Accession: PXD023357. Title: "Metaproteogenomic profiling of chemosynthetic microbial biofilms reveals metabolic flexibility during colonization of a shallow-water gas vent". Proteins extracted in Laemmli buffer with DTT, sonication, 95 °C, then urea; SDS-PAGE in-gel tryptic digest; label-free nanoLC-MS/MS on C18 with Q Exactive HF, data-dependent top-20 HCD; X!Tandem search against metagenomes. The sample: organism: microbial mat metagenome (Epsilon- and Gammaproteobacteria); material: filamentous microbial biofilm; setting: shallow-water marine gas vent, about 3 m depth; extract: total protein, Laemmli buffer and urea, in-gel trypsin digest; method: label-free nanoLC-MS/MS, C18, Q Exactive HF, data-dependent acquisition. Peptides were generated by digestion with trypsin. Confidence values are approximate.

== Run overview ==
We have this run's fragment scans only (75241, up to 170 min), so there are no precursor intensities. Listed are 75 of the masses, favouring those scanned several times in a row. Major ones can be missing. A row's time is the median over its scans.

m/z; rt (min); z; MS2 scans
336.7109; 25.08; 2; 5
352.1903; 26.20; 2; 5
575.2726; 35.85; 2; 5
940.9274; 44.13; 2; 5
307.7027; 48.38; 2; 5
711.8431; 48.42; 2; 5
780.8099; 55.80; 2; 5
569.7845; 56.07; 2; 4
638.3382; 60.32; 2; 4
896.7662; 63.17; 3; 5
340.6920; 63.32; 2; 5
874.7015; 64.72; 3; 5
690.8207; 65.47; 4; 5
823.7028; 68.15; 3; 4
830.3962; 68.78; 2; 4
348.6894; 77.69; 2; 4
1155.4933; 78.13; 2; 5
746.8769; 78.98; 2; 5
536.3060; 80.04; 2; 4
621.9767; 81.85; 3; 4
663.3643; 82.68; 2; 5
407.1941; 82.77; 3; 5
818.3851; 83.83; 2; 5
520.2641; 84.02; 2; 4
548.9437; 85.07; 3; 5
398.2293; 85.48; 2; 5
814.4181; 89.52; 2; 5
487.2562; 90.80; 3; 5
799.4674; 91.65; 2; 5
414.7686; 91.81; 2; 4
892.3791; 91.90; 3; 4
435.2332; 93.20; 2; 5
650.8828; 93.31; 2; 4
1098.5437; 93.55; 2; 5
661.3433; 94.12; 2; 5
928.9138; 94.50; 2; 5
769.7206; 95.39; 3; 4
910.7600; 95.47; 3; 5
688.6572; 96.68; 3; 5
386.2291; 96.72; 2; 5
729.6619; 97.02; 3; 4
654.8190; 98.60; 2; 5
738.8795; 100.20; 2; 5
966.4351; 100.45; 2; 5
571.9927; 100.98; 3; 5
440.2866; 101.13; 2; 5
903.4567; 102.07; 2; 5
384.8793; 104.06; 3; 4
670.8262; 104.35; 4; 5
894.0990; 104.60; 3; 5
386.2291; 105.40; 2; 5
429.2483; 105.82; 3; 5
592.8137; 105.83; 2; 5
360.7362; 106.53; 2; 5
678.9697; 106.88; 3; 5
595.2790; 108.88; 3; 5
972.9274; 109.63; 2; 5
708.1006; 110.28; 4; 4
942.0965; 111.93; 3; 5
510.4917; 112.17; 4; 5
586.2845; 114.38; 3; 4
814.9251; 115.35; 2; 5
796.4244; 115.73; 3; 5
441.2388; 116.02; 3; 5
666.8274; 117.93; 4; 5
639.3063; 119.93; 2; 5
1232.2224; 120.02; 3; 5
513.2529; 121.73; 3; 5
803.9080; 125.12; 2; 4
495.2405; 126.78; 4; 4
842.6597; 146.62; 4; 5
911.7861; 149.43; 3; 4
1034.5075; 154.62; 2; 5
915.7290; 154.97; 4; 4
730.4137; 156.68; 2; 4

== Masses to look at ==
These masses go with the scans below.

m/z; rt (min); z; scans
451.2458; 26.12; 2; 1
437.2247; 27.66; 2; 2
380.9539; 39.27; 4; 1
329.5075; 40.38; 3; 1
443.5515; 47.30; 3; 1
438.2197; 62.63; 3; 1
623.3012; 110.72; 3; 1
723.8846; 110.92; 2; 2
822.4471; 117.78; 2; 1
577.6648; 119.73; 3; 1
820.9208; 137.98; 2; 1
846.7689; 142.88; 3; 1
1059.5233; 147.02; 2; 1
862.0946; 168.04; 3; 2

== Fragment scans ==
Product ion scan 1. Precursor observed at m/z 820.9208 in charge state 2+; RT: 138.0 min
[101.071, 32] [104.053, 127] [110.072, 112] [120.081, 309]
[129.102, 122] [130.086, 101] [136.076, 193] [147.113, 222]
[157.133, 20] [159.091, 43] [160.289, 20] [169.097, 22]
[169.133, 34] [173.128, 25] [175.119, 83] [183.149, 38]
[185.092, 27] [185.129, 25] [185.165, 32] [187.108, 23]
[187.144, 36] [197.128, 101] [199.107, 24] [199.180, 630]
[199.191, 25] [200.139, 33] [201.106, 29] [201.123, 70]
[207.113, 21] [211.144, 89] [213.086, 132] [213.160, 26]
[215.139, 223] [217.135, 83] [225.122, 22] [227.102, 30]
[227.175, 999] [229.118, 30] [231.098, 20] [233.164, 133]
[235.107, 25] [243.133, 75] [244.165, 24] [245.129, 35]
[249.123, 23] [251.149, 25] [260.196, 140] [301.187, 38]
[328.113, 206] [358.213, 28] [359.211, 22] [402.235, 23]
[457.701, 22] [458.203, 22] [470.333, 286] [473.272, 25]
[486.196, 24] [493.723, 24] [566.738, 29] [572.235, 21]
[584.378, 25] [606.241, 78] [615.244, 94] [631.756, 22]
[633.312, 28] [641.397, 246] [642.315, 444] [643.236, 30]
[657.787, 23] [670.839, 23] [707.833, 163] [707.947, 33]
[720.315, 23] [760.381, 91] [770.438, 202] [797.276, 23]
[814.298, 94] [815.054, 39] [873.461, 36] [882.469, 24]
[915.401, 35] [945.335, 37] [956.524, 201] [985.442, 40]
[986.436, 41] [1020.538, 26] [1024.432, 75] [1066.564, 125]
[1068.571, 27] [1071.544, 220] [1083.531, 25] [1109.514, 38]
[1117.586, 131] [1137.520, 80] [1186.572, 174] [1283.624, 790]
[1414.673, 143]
Match: ILMPDDWEGNPLLK
Estimated probability: 99%
Other possibilities: n/a
Fragment annotation:
Imm-M: 104.053
y1-H2O: 129.102
y1-NH3: 130.086
y1: 147.113
Imm-W: 159.091
internal-PL-CO: 183.149
internal-PD-CO: 185.092
a2: 199.180
internal-PL: 211.144
internal-PD: 213.086
b2: 227.175
y2: 260.196
internal-PDD: 328.113
b3: 358.213
y4: 470.333
y5: 584.378
y11-H2O++: 633.312
y6: 641.397
y11++: 642.315
internal-PDDWE: 643.236
y12++: 707.833
y7: 770.438
y8: 956.524
y9: 1071.544
y10: 1186.572
y11: 1283.624
y12: 1414.673

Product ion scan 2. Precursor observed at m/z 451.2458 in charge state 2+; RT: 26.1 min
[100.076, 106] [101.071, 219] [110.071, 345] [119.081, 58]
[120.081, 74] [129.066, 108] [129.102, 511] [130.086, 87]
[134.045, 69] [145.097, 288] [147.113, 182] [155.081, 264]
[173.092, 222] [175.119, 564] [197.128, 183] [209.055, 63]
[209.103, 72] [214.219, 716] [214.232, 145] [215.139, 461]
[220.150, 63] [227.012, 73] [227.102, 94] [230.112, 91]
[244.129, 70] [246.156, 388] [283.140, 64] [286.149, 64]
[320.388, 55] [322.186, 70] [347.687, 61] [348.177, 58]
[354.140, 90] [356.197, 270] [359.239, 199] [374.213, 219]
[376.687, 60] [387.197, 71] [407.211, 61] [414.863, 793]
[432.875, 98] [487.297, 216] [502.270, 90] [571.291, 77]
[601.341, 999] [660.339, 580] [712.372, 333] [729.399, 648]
Match: ATQNQLAR
Estimated probability: 98%
Other possibilities: n/a
Fragment annotation:
Imm-Q: 101.071
a2: 145.097
b2-H2O: 155.081
b2: 173.092
y1: 175.119
y2: 246.156
b3-H2O: 283.140
y3: 359.239
y7-NH3++: 407.211
y4: 487.297
y5: 601.341
y6-NH3: 712.372
y6: 729.399

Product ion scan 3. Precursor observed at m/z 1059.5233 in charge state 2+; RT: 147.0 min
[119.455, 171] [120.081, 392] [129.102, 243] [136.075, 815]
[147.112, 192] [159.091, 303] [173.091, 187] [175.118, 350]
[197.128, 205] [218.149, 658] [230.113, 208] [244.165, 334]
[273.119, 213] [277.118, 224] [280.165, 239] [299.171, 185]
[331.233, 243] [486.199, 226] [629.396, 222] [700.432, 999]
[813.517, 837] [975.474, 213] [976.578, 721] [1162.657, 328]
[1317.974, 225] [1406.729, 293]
Match: EFTGNYDEWYIAANLIAK
Estimated probability: 90%
Other possibilities: n/a
Fragment annotation:
Imm-F: 120.081
y1-H2O: 129.102
Imm-Y: 136.075
y1: 147.112
Imm-W: 159.091
y2: 218.149
internal-TGN: 273.119
b2: 277.118
internal-ANL: 299.171
y3: 331.233
y6: 629.396
y7: 700.432
y8: 813.517
y9: 976.578
y10: 1162.657
y12: 1406.729

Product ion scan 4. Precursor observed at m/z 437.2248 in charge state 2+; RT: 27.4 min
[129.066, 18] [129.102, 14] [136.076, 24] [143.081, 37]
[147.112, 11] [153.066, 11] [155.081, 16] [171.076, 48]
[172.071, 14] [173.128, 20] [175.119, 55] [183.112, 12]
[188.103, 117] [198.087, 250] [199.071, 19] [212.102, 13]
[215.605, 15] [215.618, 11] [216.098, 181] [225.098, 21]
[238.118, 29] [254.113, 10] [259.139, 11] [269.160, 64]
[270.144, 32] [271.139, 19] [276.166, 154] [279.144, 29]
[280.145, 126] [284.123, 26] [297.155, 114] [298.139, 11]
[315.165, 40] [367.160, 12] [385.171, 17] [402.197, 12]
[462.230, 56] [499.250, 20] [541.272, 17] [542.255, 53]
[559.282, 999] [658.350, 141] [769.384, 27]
Match: NTVPGETR
Estimated probability: 98%
Other possibilities: n/a
Fragment annotation:
internal-PG: 155.081
y1: 175.119
a2: 188.103
b2-H2O: 198.087
b2-NH3: 199.071
b2: 216.098
y2-NH3: 259.139
y5-H2O++: 271.139
y2: 276.166
y5++: 280.145
internal-PGE: 284.123
b3-H2O: 297.155
b3-NH3: 298.139
b3: 315.165
internal-PGET: 385.171
y4: 462.230
y5-H2O: 541.272
y5-NH3: 542.255
y5: 559.282
y6: 658.350

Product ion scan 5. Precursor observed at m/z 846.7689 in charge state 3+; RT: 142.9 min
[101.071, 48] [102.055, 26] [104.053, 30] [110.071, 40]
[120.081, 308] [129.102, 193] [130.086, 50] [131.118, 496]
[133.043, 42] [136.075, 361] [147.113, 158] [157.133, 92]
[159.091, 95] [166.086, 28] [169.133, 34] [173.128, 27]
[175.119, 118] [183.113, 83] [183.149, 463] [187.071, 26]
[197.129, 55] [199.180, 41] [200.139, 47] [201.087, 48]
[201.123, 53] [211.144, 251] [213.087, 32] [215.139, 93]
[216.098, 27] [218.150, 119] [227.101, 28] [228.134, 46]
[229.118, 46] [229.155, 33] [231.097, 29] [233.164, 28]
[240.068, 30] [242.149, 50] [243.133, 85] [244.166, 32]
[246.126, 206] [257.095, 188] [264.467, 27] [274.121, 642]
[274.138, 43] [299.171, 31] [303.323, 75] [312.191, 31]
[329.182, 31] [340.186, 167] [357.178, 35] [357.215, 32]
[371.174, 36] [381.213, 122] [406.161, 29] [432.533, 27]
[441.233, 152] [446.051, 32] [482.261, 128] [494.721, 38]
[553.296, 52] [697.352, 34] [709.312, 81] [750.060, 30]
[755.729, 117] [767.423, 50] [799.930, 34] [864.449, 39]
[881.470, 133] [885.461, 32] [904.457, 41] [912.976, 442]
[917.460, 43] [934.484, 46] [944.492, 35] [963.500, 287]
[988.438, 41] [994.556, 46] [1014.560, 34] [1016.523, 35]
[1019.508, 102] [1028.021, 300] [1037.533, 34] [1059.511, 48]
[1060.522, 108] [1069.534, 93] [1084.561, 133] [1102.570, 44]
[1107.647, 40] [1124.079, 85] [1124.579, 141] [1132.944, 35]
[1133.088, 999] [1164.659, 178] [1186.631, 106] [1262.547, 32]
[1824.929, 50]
Match: IC[Carbamidomethyl]PIETPEGQNIGLINTLATYAK + a sodium ion in place of a proton (+21.982 Da) (site open)
Estimated probability: 90%
Other possibilities: n/a
Fragment annotation:
Imm-Q: 101.071
Imm-E: 102.055
y1-H2O: 129.102
y1-NH3: 130.086
Imm-C(cam): 133.043
Imm-Y: 136.075
y1: 147.113
internal-PI-CO: 183.149
internal-TL-H2O: 197.129
y2-H2O: 200.139
y2-NH3: 201.123
internal-PI: 211.144
internal-ET-H2O: 213.087
internal-TL: 215.139
internal-NT: 216.098
y2: 218.150
internal-NI: 228.134
internal-ET: 231.097
internal-IE: 243.133
a2: 246.126
b2: 274.121
internal-INT: 329.182
internal-PIE: 340.186
b3: 371.174
y3: 381.213
internal-PIET: 441.233
y4: 482.261
y5: 553.296
y21+++: 755.729
y7: 767.423
y16++: 864.449
y8: 881.470
y17-NH3++: 904.457
y17++: 912.976
y18++: 963.500
y9: 994.556
y19-NH3++: 1019.508
y19++: 1028.021
y20++: 1084.561
y10: 1107.647
y21-H2O++: 1124.079
y21-NH3++: 1124.579
y21++: 1133.088
y11: 1164.659
y17: 1824.929

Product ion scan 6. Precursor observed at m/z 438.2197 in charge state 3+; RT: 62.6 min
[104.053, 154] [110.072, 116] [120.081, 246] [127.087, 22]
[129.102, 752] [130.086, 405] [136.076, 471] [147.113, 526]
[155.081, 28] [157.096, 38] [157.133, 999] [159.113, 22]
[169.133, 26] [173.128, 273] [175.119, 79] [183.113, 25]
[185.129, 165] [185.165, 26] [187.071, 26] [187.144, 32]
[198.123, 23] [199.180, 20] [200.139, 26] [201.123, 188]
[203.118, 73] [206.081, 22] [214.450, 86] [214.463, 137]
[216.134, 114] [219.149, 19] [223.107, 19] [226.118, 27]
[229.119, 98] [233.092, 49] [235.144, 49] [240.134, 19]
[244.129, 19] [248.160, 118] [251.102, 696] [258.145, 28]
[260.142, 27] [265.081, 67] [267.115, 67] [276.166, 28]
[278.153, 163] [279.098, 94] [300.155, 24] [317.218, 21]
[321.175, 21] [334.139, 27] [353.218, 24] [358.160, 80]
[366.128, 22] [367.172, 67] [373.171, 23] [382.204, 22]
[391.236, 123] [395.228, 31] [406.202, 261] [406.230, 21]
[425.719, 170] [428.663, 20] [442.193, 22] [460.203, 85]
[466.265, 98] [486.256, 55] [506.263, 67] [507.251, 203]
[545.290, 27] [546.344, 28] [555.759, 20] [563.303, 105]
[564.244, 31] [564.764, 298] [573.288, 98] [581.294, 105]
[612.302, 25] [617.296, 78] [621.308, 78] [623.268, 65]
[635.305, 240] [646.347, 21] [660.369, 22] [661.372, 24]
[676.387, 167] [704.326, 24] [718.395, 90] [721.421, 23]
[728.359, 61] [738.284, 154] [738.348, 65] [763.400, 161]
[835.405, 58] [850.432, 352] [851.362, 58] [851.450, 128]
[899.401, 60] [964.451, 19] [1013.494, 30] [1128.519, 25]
Match: ALDYSKEDIMK
Estimated probability: 99%
Other possibilities: n/a
Fragment annotation:
Imm-M: 104.053
y1-H2O: 129.102
y1-NH3: 130.086
Imm-Y: 136.076
y1: 147.113
a2: 157.133
b2: 185.129
internal-SK-H2O: 198.123
internal-LD-CO: 201.123
internal-SK: 216.134
internal-YS-CO: 223.107
internal-LD: 229.119
internal-YS-H2O: 233.092
internal-KE-H2O: 240.134
internal-YS: 251.102
internal-KE: 258.145
y2-H2O: 260.142
y2: 278.153
internal-DY: 279.098
b3: 300.155
internal-EDI: 358.160
internal-DYS: 366.128
internal-KED: 373.171
y6++: 382.204
y3: 391.236
y7++: 425.719
internal-SKED: 460.203
internal-KEDI: 486.256
y4: 506.263
y8++: 507.251
y9-H2O++: 555.759
y9++: 564.764
y10-H2O++: 612.302
y5-H2O: 617.296
y10++: 621.308
y5: 635.305
y6: 763.400
y7: 850.432
y8: 1013.494
y9: 1128.519

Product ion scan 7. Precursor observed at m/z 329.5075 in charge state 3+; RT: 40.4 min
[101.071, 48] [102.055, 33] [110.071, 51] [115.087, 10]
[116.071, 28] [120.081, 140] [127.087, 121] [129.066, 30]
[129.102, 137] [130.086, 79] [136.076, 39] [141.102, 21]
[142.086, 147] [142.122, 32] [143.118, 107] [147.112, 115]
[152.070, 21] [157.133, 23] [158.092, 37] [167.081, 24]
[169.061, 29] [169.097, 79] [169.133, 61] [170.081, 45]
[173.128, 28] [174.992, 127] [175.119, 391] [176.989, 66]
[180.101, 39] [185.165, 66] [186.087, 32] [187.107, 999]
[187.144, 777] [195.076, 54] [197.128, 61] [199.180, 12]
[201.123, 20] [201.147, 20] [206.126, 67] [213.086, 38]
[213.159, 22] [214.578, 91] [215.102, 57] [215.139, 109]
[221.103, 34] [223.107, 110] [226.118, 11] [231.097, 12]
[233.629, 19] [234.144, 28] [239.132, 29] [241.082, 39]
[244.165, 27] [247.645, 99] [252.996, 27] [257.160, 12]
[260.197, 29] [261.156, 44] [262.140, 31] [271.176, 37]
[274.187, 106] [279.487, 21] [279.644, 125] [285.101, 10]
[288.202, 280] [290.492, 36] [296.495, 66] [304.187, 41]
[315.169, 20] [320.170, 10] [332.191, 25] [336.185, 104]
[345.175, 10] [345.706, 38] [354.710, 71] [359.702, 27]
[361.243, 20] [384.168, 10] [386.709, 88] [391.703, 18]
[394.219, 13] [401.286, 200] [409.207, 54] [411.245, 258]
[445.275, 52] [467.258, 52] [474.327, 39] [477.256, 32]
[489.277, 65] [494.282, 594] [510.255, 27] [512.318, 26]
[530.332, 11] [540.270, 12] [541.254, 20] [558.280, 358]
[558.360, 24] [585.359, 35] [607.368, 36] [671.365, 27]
Match: DVTIM[Oxidation]HVR
Estimated probability: 99%
Other possibilities: n/a
Fragment annotation:
Imm-H: 110.071
y1-NH3: 158.092
y1: 175.119
a2: 187.107
y3++: 206.126
b2: 215.102
y4-CH4SO++: 247.645
y2-NH3: 257.160
y2: 274.187
y4++: 279.644
y5-CH4SO++: 304.187
y5++: 336.185
y6-CH4SO++: 354.710
internal-M[Oxidation]HV: 384.168
y6++: 386.709
y3-NH3: 394.219
y3: 411.245
y4-CH4SO: 494.282
y4-H2O: 540.270
y4-NH3: 541.254
y4: 558.280
y5-CH4SO: 607.368
y5: 671.365

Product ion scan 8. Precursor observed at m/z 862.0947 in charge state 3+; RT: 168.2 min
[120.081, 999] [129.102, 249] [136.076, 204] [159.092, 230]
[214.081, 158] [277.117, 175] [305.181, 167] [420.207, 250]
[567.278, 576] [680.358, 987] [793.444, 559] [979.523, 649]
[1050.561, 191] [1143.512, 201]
Match: not identified

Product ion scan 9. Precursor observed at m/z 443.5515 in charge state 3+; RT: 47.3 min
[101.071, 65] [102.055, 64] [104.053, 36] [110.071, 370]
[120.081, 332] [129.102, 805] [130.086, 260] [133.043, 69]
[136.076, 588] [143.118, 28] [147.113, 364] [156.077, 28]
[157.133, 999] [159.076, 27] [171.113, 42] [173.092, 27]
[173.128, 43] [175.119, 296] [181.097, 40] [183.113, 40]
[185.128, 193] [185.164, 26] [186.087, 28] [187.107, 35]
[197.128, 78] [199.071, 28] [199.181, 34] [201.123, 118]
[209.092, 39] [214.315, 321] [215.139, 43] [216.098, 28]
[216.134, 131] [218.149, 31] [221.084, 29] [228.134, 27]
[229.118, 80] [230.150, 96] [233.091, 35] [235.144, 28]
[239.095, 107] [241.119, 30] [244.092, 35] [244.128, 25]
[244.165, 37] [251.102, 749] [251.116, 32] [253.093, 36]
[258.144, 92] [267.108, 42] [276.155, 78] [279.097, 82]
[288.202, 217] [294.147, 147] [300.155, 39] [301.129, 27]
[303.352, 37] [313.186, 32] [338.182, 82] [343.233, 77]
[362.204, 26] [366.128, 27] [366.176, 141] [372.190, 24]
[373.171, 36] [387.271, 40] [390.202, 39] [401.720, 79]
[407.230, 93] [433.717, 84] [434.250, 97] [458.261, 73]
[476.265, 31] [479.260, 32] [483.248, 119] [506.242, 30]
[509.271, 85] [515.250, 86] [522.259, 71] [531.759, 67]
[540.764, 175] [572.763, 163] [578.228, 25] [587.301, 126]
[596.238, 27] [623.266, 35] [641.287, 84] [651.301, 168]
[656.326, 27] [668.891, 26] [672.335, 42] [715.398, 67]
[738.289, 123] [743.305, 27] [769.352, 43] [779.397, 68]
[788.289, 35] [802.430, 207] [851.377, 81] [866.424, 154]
Compared with scan 6, this peptide measures about 16.00 Da heavier. Recurring here: that scan's b2, b3 and y1. Moved by the same mass: scan 6's y2 to 294.147, y3 to 407.230, y4 to 522.259, y5 to 651.301, y6 to 779.397.
Match: ALDYSKEDIM[Oxidation]K
Estimated probability: 99%
Other possibilities: n/a
Fragment annotation:
Imm-E: 102.055
Imm-M: 104.053
y1-H2O: 129.102
y1-NH3: 130.086
Imm-Y: 136.076
y1: 147.113
a2: 157.133
b2: 185.128
y2-CH4SO: 230.150
y2: 294.147
b3: 300.155
y3-CH4SO: 343.233
internal-DYS: 366.128
internal-KED: 373.171
y6++: 390.202
y7-CH4SO++: 401.720
y3: 407.230
y7++: 433.717
y4-CH4SO: 458.261
y8-CH4SO++: 483.248
y8-H2O++: 506.242
y8++: 515.250
y4: 522.259
y9-CH4SO++: 540.764
y9++: 572.763
y5-CH4SO: 587.301
y5: 651.301
y6-CH4SO: 715.398
y6: 779.397
y7-CH4SO: 802.430
y7: 866.424

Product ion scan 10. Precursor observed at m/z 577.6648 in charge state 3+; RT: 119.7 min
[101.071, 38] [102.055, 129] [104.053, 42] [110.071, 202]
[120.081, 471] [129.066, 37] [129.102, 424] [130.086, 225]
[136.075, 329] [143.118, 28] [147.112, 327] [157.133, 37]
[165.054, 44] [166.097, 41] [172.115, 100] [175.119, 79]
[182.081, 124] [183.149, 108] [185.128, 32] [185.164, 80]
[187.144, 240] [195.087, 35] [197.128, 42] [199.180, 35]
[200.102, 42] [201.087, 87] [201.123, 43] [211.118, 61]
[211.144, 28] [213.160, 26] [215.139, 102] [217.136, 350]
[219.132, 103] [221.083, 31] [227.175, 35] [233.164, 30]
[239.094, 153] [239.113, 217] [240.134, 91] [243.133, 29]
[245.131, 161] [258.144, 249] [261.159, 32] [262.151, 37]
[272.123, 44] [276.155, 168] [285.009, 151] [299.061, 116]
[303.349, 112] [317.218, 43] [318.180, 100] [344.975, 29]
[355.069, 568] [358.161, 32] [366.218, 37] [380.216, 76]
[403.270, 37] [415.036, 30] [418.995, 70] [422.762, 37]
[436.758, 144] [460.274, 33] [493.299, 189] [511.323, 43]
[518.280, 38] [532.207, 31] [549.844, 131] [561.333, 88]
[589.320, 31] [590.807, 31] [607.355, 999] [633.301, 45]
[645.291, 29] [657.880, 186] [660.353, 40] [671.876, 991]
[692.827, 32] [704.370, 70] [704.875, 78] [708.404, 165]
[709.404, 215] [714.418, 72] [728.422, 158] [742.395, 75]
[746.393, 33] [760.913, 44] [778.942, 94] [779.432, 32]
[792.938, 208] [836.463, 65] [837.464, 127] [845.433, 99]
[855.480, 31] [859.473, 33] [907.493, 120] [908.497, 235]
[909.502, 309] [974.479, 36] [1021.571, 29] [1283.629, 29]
Match: RRPYSVILLDE[Methyl]VEK
Estimated probability: 40%
Other possibilities: something unlisted (60%)
Fragment annotation:
Imm-E: 102.055
y1-H2O: 129.102
y1-NH3: 130.086
Imm-Y: 136.075
y1: 147.112
y2-H2O: 258.144
y2: 276.155
internal-DE[Methyl]V: 358.161
b6++: 380.216
b7++: 436.758
b8++: 493.299
y4: 518.280
b9++: 549.844
b10++: 607.355
y5: 633.301
b5: 660.353
b12++: 728.422
b6-NH3: 742.395
y6: 746.393
y13-H2O++: 778.942
y13-NH3++: 779.432
b13++: 792.938
b7-NH3: 855.480
y7: 859.473

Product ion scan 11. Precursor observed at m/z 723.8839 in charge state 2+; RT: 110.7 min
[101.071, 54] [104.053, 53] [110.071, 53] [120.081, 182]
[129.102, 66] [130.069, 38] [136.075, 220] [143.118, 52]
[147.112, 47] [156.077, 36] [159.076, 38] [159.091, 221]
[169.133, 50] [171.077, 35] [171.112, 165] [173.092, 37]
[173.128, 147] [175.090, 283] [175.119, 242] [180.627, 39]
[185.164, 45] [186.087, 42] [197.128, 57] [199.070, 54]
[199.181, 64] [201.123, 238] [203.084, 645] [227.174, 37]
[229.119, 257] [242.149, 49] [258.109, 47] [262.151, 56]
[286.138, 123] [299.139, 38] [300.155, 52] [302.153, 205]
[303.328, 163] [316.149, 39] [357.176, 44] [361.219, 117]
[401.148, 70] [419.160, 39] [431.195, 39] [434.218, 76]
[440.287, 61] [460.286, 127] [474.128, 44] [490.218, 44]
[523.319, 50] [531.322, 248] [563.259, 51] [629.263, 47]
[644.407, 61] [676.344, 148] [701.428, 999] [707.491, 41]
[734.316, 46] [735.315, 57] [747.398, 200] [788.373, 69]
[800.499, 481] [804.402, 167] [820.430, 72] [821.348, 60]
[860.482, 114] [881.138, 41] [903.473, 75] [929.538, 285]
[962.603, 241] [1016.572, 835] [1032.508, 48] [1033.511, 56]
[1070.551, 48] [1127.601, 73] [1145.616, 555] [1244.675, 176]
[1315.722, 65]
Match: MAVESDVGLAIVSR
Estimated probability: 99%
Other possibilities: n/a
Fragment annotation:
Imm-M: 104.053
a2: 175.090
y1: 175.119
b2: 203.084
internal-GLA: 242.149
y2: 262.151
internal-AVE: 300.155
b3: 302.153
internal-VES: 316.149
y3: 361.219
b4: 431.195
y9: 929.538
y10: 1016.572
y11-H2O: 1127.601
y11: 1145.616
y12: 1244.675
y13: 1315.722

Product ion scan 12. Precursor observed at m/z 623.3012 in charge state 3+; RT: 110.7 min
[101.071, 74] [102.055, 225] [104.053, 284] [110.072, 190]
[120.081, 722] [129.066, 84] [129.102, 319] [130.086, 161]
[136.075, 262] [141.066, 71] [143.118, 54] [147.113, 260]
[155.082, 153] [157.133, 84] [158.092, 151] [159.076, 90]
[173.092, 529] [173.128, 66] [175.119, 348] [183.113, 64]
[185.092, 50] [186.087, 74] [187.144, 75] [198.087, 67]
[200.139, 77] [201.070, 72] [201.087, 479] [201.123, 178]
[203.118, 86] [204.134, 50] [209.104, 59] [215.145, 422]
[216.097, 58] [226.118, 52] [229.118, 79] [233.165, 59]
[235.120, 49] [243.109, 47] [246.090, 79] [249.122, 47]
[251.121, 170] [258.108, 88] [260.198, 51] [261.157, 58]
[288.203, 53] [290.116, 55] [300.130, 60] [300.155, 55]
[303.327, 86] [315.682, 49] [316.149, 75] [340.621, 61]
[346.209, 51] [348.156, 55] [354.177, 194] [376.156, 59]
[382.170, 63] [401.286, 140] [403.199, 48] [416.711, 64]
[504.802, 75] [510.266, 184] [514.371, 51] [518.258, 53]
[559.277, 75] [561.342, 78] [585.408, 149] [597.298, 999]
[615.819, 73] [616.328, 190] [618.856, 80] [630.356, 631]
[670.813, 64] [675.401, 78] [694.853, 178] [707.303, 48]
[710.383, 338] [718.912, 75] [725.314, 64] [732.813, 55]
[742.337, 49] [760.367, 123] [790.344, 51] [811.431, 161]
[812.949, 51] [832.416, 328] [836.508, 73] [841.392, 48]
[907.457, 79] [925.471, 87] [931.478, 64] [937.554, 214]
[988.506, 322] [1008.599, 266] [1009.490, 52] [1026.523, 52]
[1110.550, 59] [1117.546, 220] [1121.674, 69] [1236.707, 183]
Match: AEFM[Oxidation]AALEGVSDPETKR as its M+1 isotope
Estimated probability: 99%
Other possibilities: n/a
Fragment annotation:
Imm-E: 102.055
Imm-M: 104.053
Imm-F: 120.081
y1-NH3: 158.092
a2: 173.092
y1: 175.119
b2: 201.087
internal-M[Oxidation]AA: 290.116
internal-LEG: 300.155
y5++: 315.682
b3: 348.156
internal-M[Oxidation]AAL: 403.199
y7++: 416.711
y10++: 559.277
y11++: 615.819
y5: 630.356
y14++: 760.367
y7: 832.416
y8: 931.478
y9: 988.506
y10: 1117.546

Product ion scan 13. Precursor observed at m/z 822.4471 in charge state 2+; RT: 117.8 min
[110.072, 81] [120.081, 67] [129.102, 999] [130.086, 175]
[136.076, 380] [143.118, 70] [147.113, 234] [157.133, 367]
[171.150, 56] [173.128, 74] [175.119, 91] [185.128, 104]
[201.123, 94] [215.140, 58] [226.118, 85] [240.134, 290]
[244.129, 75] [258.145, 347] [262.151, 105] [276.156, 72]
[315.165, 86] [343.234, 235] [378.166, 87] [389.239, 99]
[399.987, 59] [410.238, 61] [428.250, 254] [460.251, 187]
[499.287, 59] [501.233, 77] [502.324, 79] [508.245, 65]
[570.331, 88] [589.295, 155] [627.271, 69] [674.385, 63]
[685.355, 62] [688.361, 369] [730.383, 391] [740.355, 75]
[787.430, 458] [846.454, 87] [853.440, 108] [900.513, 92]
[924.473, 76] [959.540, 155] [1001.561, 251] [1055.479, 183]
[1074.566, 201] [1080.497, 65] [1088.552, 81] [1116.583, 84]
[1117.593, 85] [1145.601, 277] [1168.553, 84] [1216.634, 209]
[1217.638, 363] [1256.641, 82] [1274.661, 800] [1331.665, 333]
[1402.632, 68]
Match: ALKDAADLTNELLEK
Estimated probability: 99%
Other possibilities: n/a
Fragment annotation:
y1-H2O: 129.102
y1-NH3: 130.086
y1: 147.113
a2: 157.133
b2: 185.128
y2-H2O: 258.145
y2: 276.156
internal-KDA: 315.165
y3: 389.239
b4-H2O: 410.238
b4: 428.250
b5: 499.287
y4: 502.324
b6: 570.331
b7: 685.355
y13++: 730.383
y7: 846.454
y8: 959.540
y9: 1074.566
y10: 1145.601
y11: 1216.634
y12: 1331.665

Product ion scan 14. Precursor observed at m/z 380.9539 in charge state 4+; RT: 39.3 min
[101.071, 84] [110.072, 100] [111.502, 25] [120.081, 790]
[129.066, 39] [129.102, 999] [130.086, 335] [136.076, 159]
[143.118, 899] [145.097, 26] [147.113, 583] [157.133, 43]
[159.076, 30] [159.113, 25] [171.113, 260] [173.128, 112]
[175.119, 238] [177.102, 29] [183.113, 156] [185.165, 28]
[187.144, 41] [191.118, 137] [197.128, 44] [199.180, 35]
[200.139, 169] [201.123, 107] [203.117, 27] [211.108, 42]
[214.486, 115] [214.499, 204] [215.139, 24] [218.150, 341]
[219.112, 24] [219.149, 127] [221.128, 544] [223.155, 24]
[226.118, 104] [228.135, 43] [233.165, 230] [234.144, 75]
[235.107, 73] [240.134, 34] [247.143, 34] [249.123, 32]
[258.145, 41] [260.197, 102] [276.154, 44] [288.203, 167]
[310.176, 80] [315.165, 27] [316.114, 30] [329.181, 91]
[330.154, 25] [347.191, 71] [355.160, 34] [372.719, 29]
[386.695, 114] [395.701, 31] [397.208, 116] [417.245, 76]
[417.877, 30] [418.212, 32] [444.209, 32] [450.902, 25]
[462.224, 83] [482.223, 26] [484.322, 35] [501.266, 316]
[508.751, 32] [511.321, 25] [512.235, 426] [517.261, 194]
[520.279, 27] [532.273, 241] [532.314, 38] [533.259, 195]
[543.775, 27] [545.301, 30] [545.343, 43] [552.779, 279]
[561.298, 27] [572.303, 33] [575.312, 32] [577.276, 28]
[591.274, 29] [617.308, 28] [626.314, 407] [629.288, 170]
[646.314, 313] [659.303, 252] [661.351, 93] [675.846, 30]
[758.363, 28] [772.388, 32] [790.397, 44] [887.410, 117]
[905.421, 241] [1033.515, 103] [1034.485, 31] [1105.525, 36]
Match: VAVFAKDEKADEAK
Estimated probability: 99%
Other possibilities: n/a
Fragment annotation:
Imm-F: 120.081
y1-H2O: 129.102
y1-NH3: 130.086
a2: 143.118
y1: 147.113
b2: 171.113
internal-FA-CO: 191.118
y2-H2O: 200.139
y2-NH3: 201.123
y2: 218.150
internal-FA: 219.112
internal-VF-CO: 219.149
internal-EK-H2O: 240.134
internal-VF: 247.143
internal-EK: 258.145
internal-AKD: 315.165
internal-ADE: 316.114
y3-H2O: 329.181
y3: 347.191
y7-H2O++: 386.695
y7++: 395.701
b4: 417.245
y11+++: 417.877
y11+++ M+1: 418.212
y4-H2O: 444.209
y12+++: 450.902
y4: 462.224
internal-KDEK: 501.266
y9-NH3++: 508.751
y9++: 517.261
y5: 533.259
y10-H2O++: 543.775
y10++: 552.779
y11-H2O++: 617.308
y11++: 626.314
y6: 661.351
y12++: 675.846
y7-H2O: 772.388
y7: 790.397
y8-H2O: 887.410
y8: 905.421
y9: 1033.515

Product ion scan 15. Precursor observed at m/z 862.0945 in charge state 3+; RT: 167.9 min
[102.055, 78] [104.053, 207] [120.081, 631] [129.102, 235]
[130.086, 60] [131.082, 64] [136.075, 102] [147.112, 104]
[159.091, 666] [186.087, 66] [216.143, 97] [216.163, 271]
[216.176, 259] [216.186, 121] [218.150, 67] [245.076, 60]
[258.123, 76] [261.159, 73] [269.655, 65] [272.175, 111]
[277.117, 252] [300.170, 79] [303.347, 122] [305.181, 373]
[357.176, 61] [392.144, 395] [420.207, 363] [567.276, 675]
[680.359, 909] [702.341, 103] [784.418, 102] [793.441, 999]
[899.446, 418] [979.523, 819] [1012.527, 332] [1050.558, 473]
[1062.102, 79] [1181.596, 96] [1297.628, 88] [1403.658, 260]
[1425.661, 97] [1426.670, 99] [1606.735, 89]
Match: not identified

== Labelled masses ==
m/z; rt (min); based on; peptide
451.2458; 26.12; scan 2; ATQNQLAR
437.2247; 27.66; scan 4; NTVPGETR
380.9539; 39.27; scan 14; VAVFAKDEKADEAK
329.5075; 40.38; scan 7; DVTIM[Oxidation]HVR
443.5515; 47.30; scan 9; ALDYSKEDIM[Oxidation]K
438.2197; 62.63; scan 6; ALDYSKEDIMK
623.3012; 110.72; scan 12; AEFM[Oxidation]AALEGVSDPETKR as its M+1 isotope
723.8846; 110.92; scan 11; MAVESDVGLAIVSR
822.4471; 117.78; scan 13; ALKDAADLTNELLEK
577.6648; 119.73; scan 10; RRPYSVILLDE[Methyl]VEK (only a guess)
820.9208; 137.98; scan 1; ILMPDDWEGNPLLK
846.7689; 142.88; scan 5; IC[Carbamidomethyl]PIETPEGQNIGLINTLATYAK with a sodium ion in place of a proton (+21.982 Da) (unlocalised)
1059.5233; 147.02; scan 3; EFTGNYDEWYIAANLIAK
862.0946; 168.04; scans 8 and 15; unknown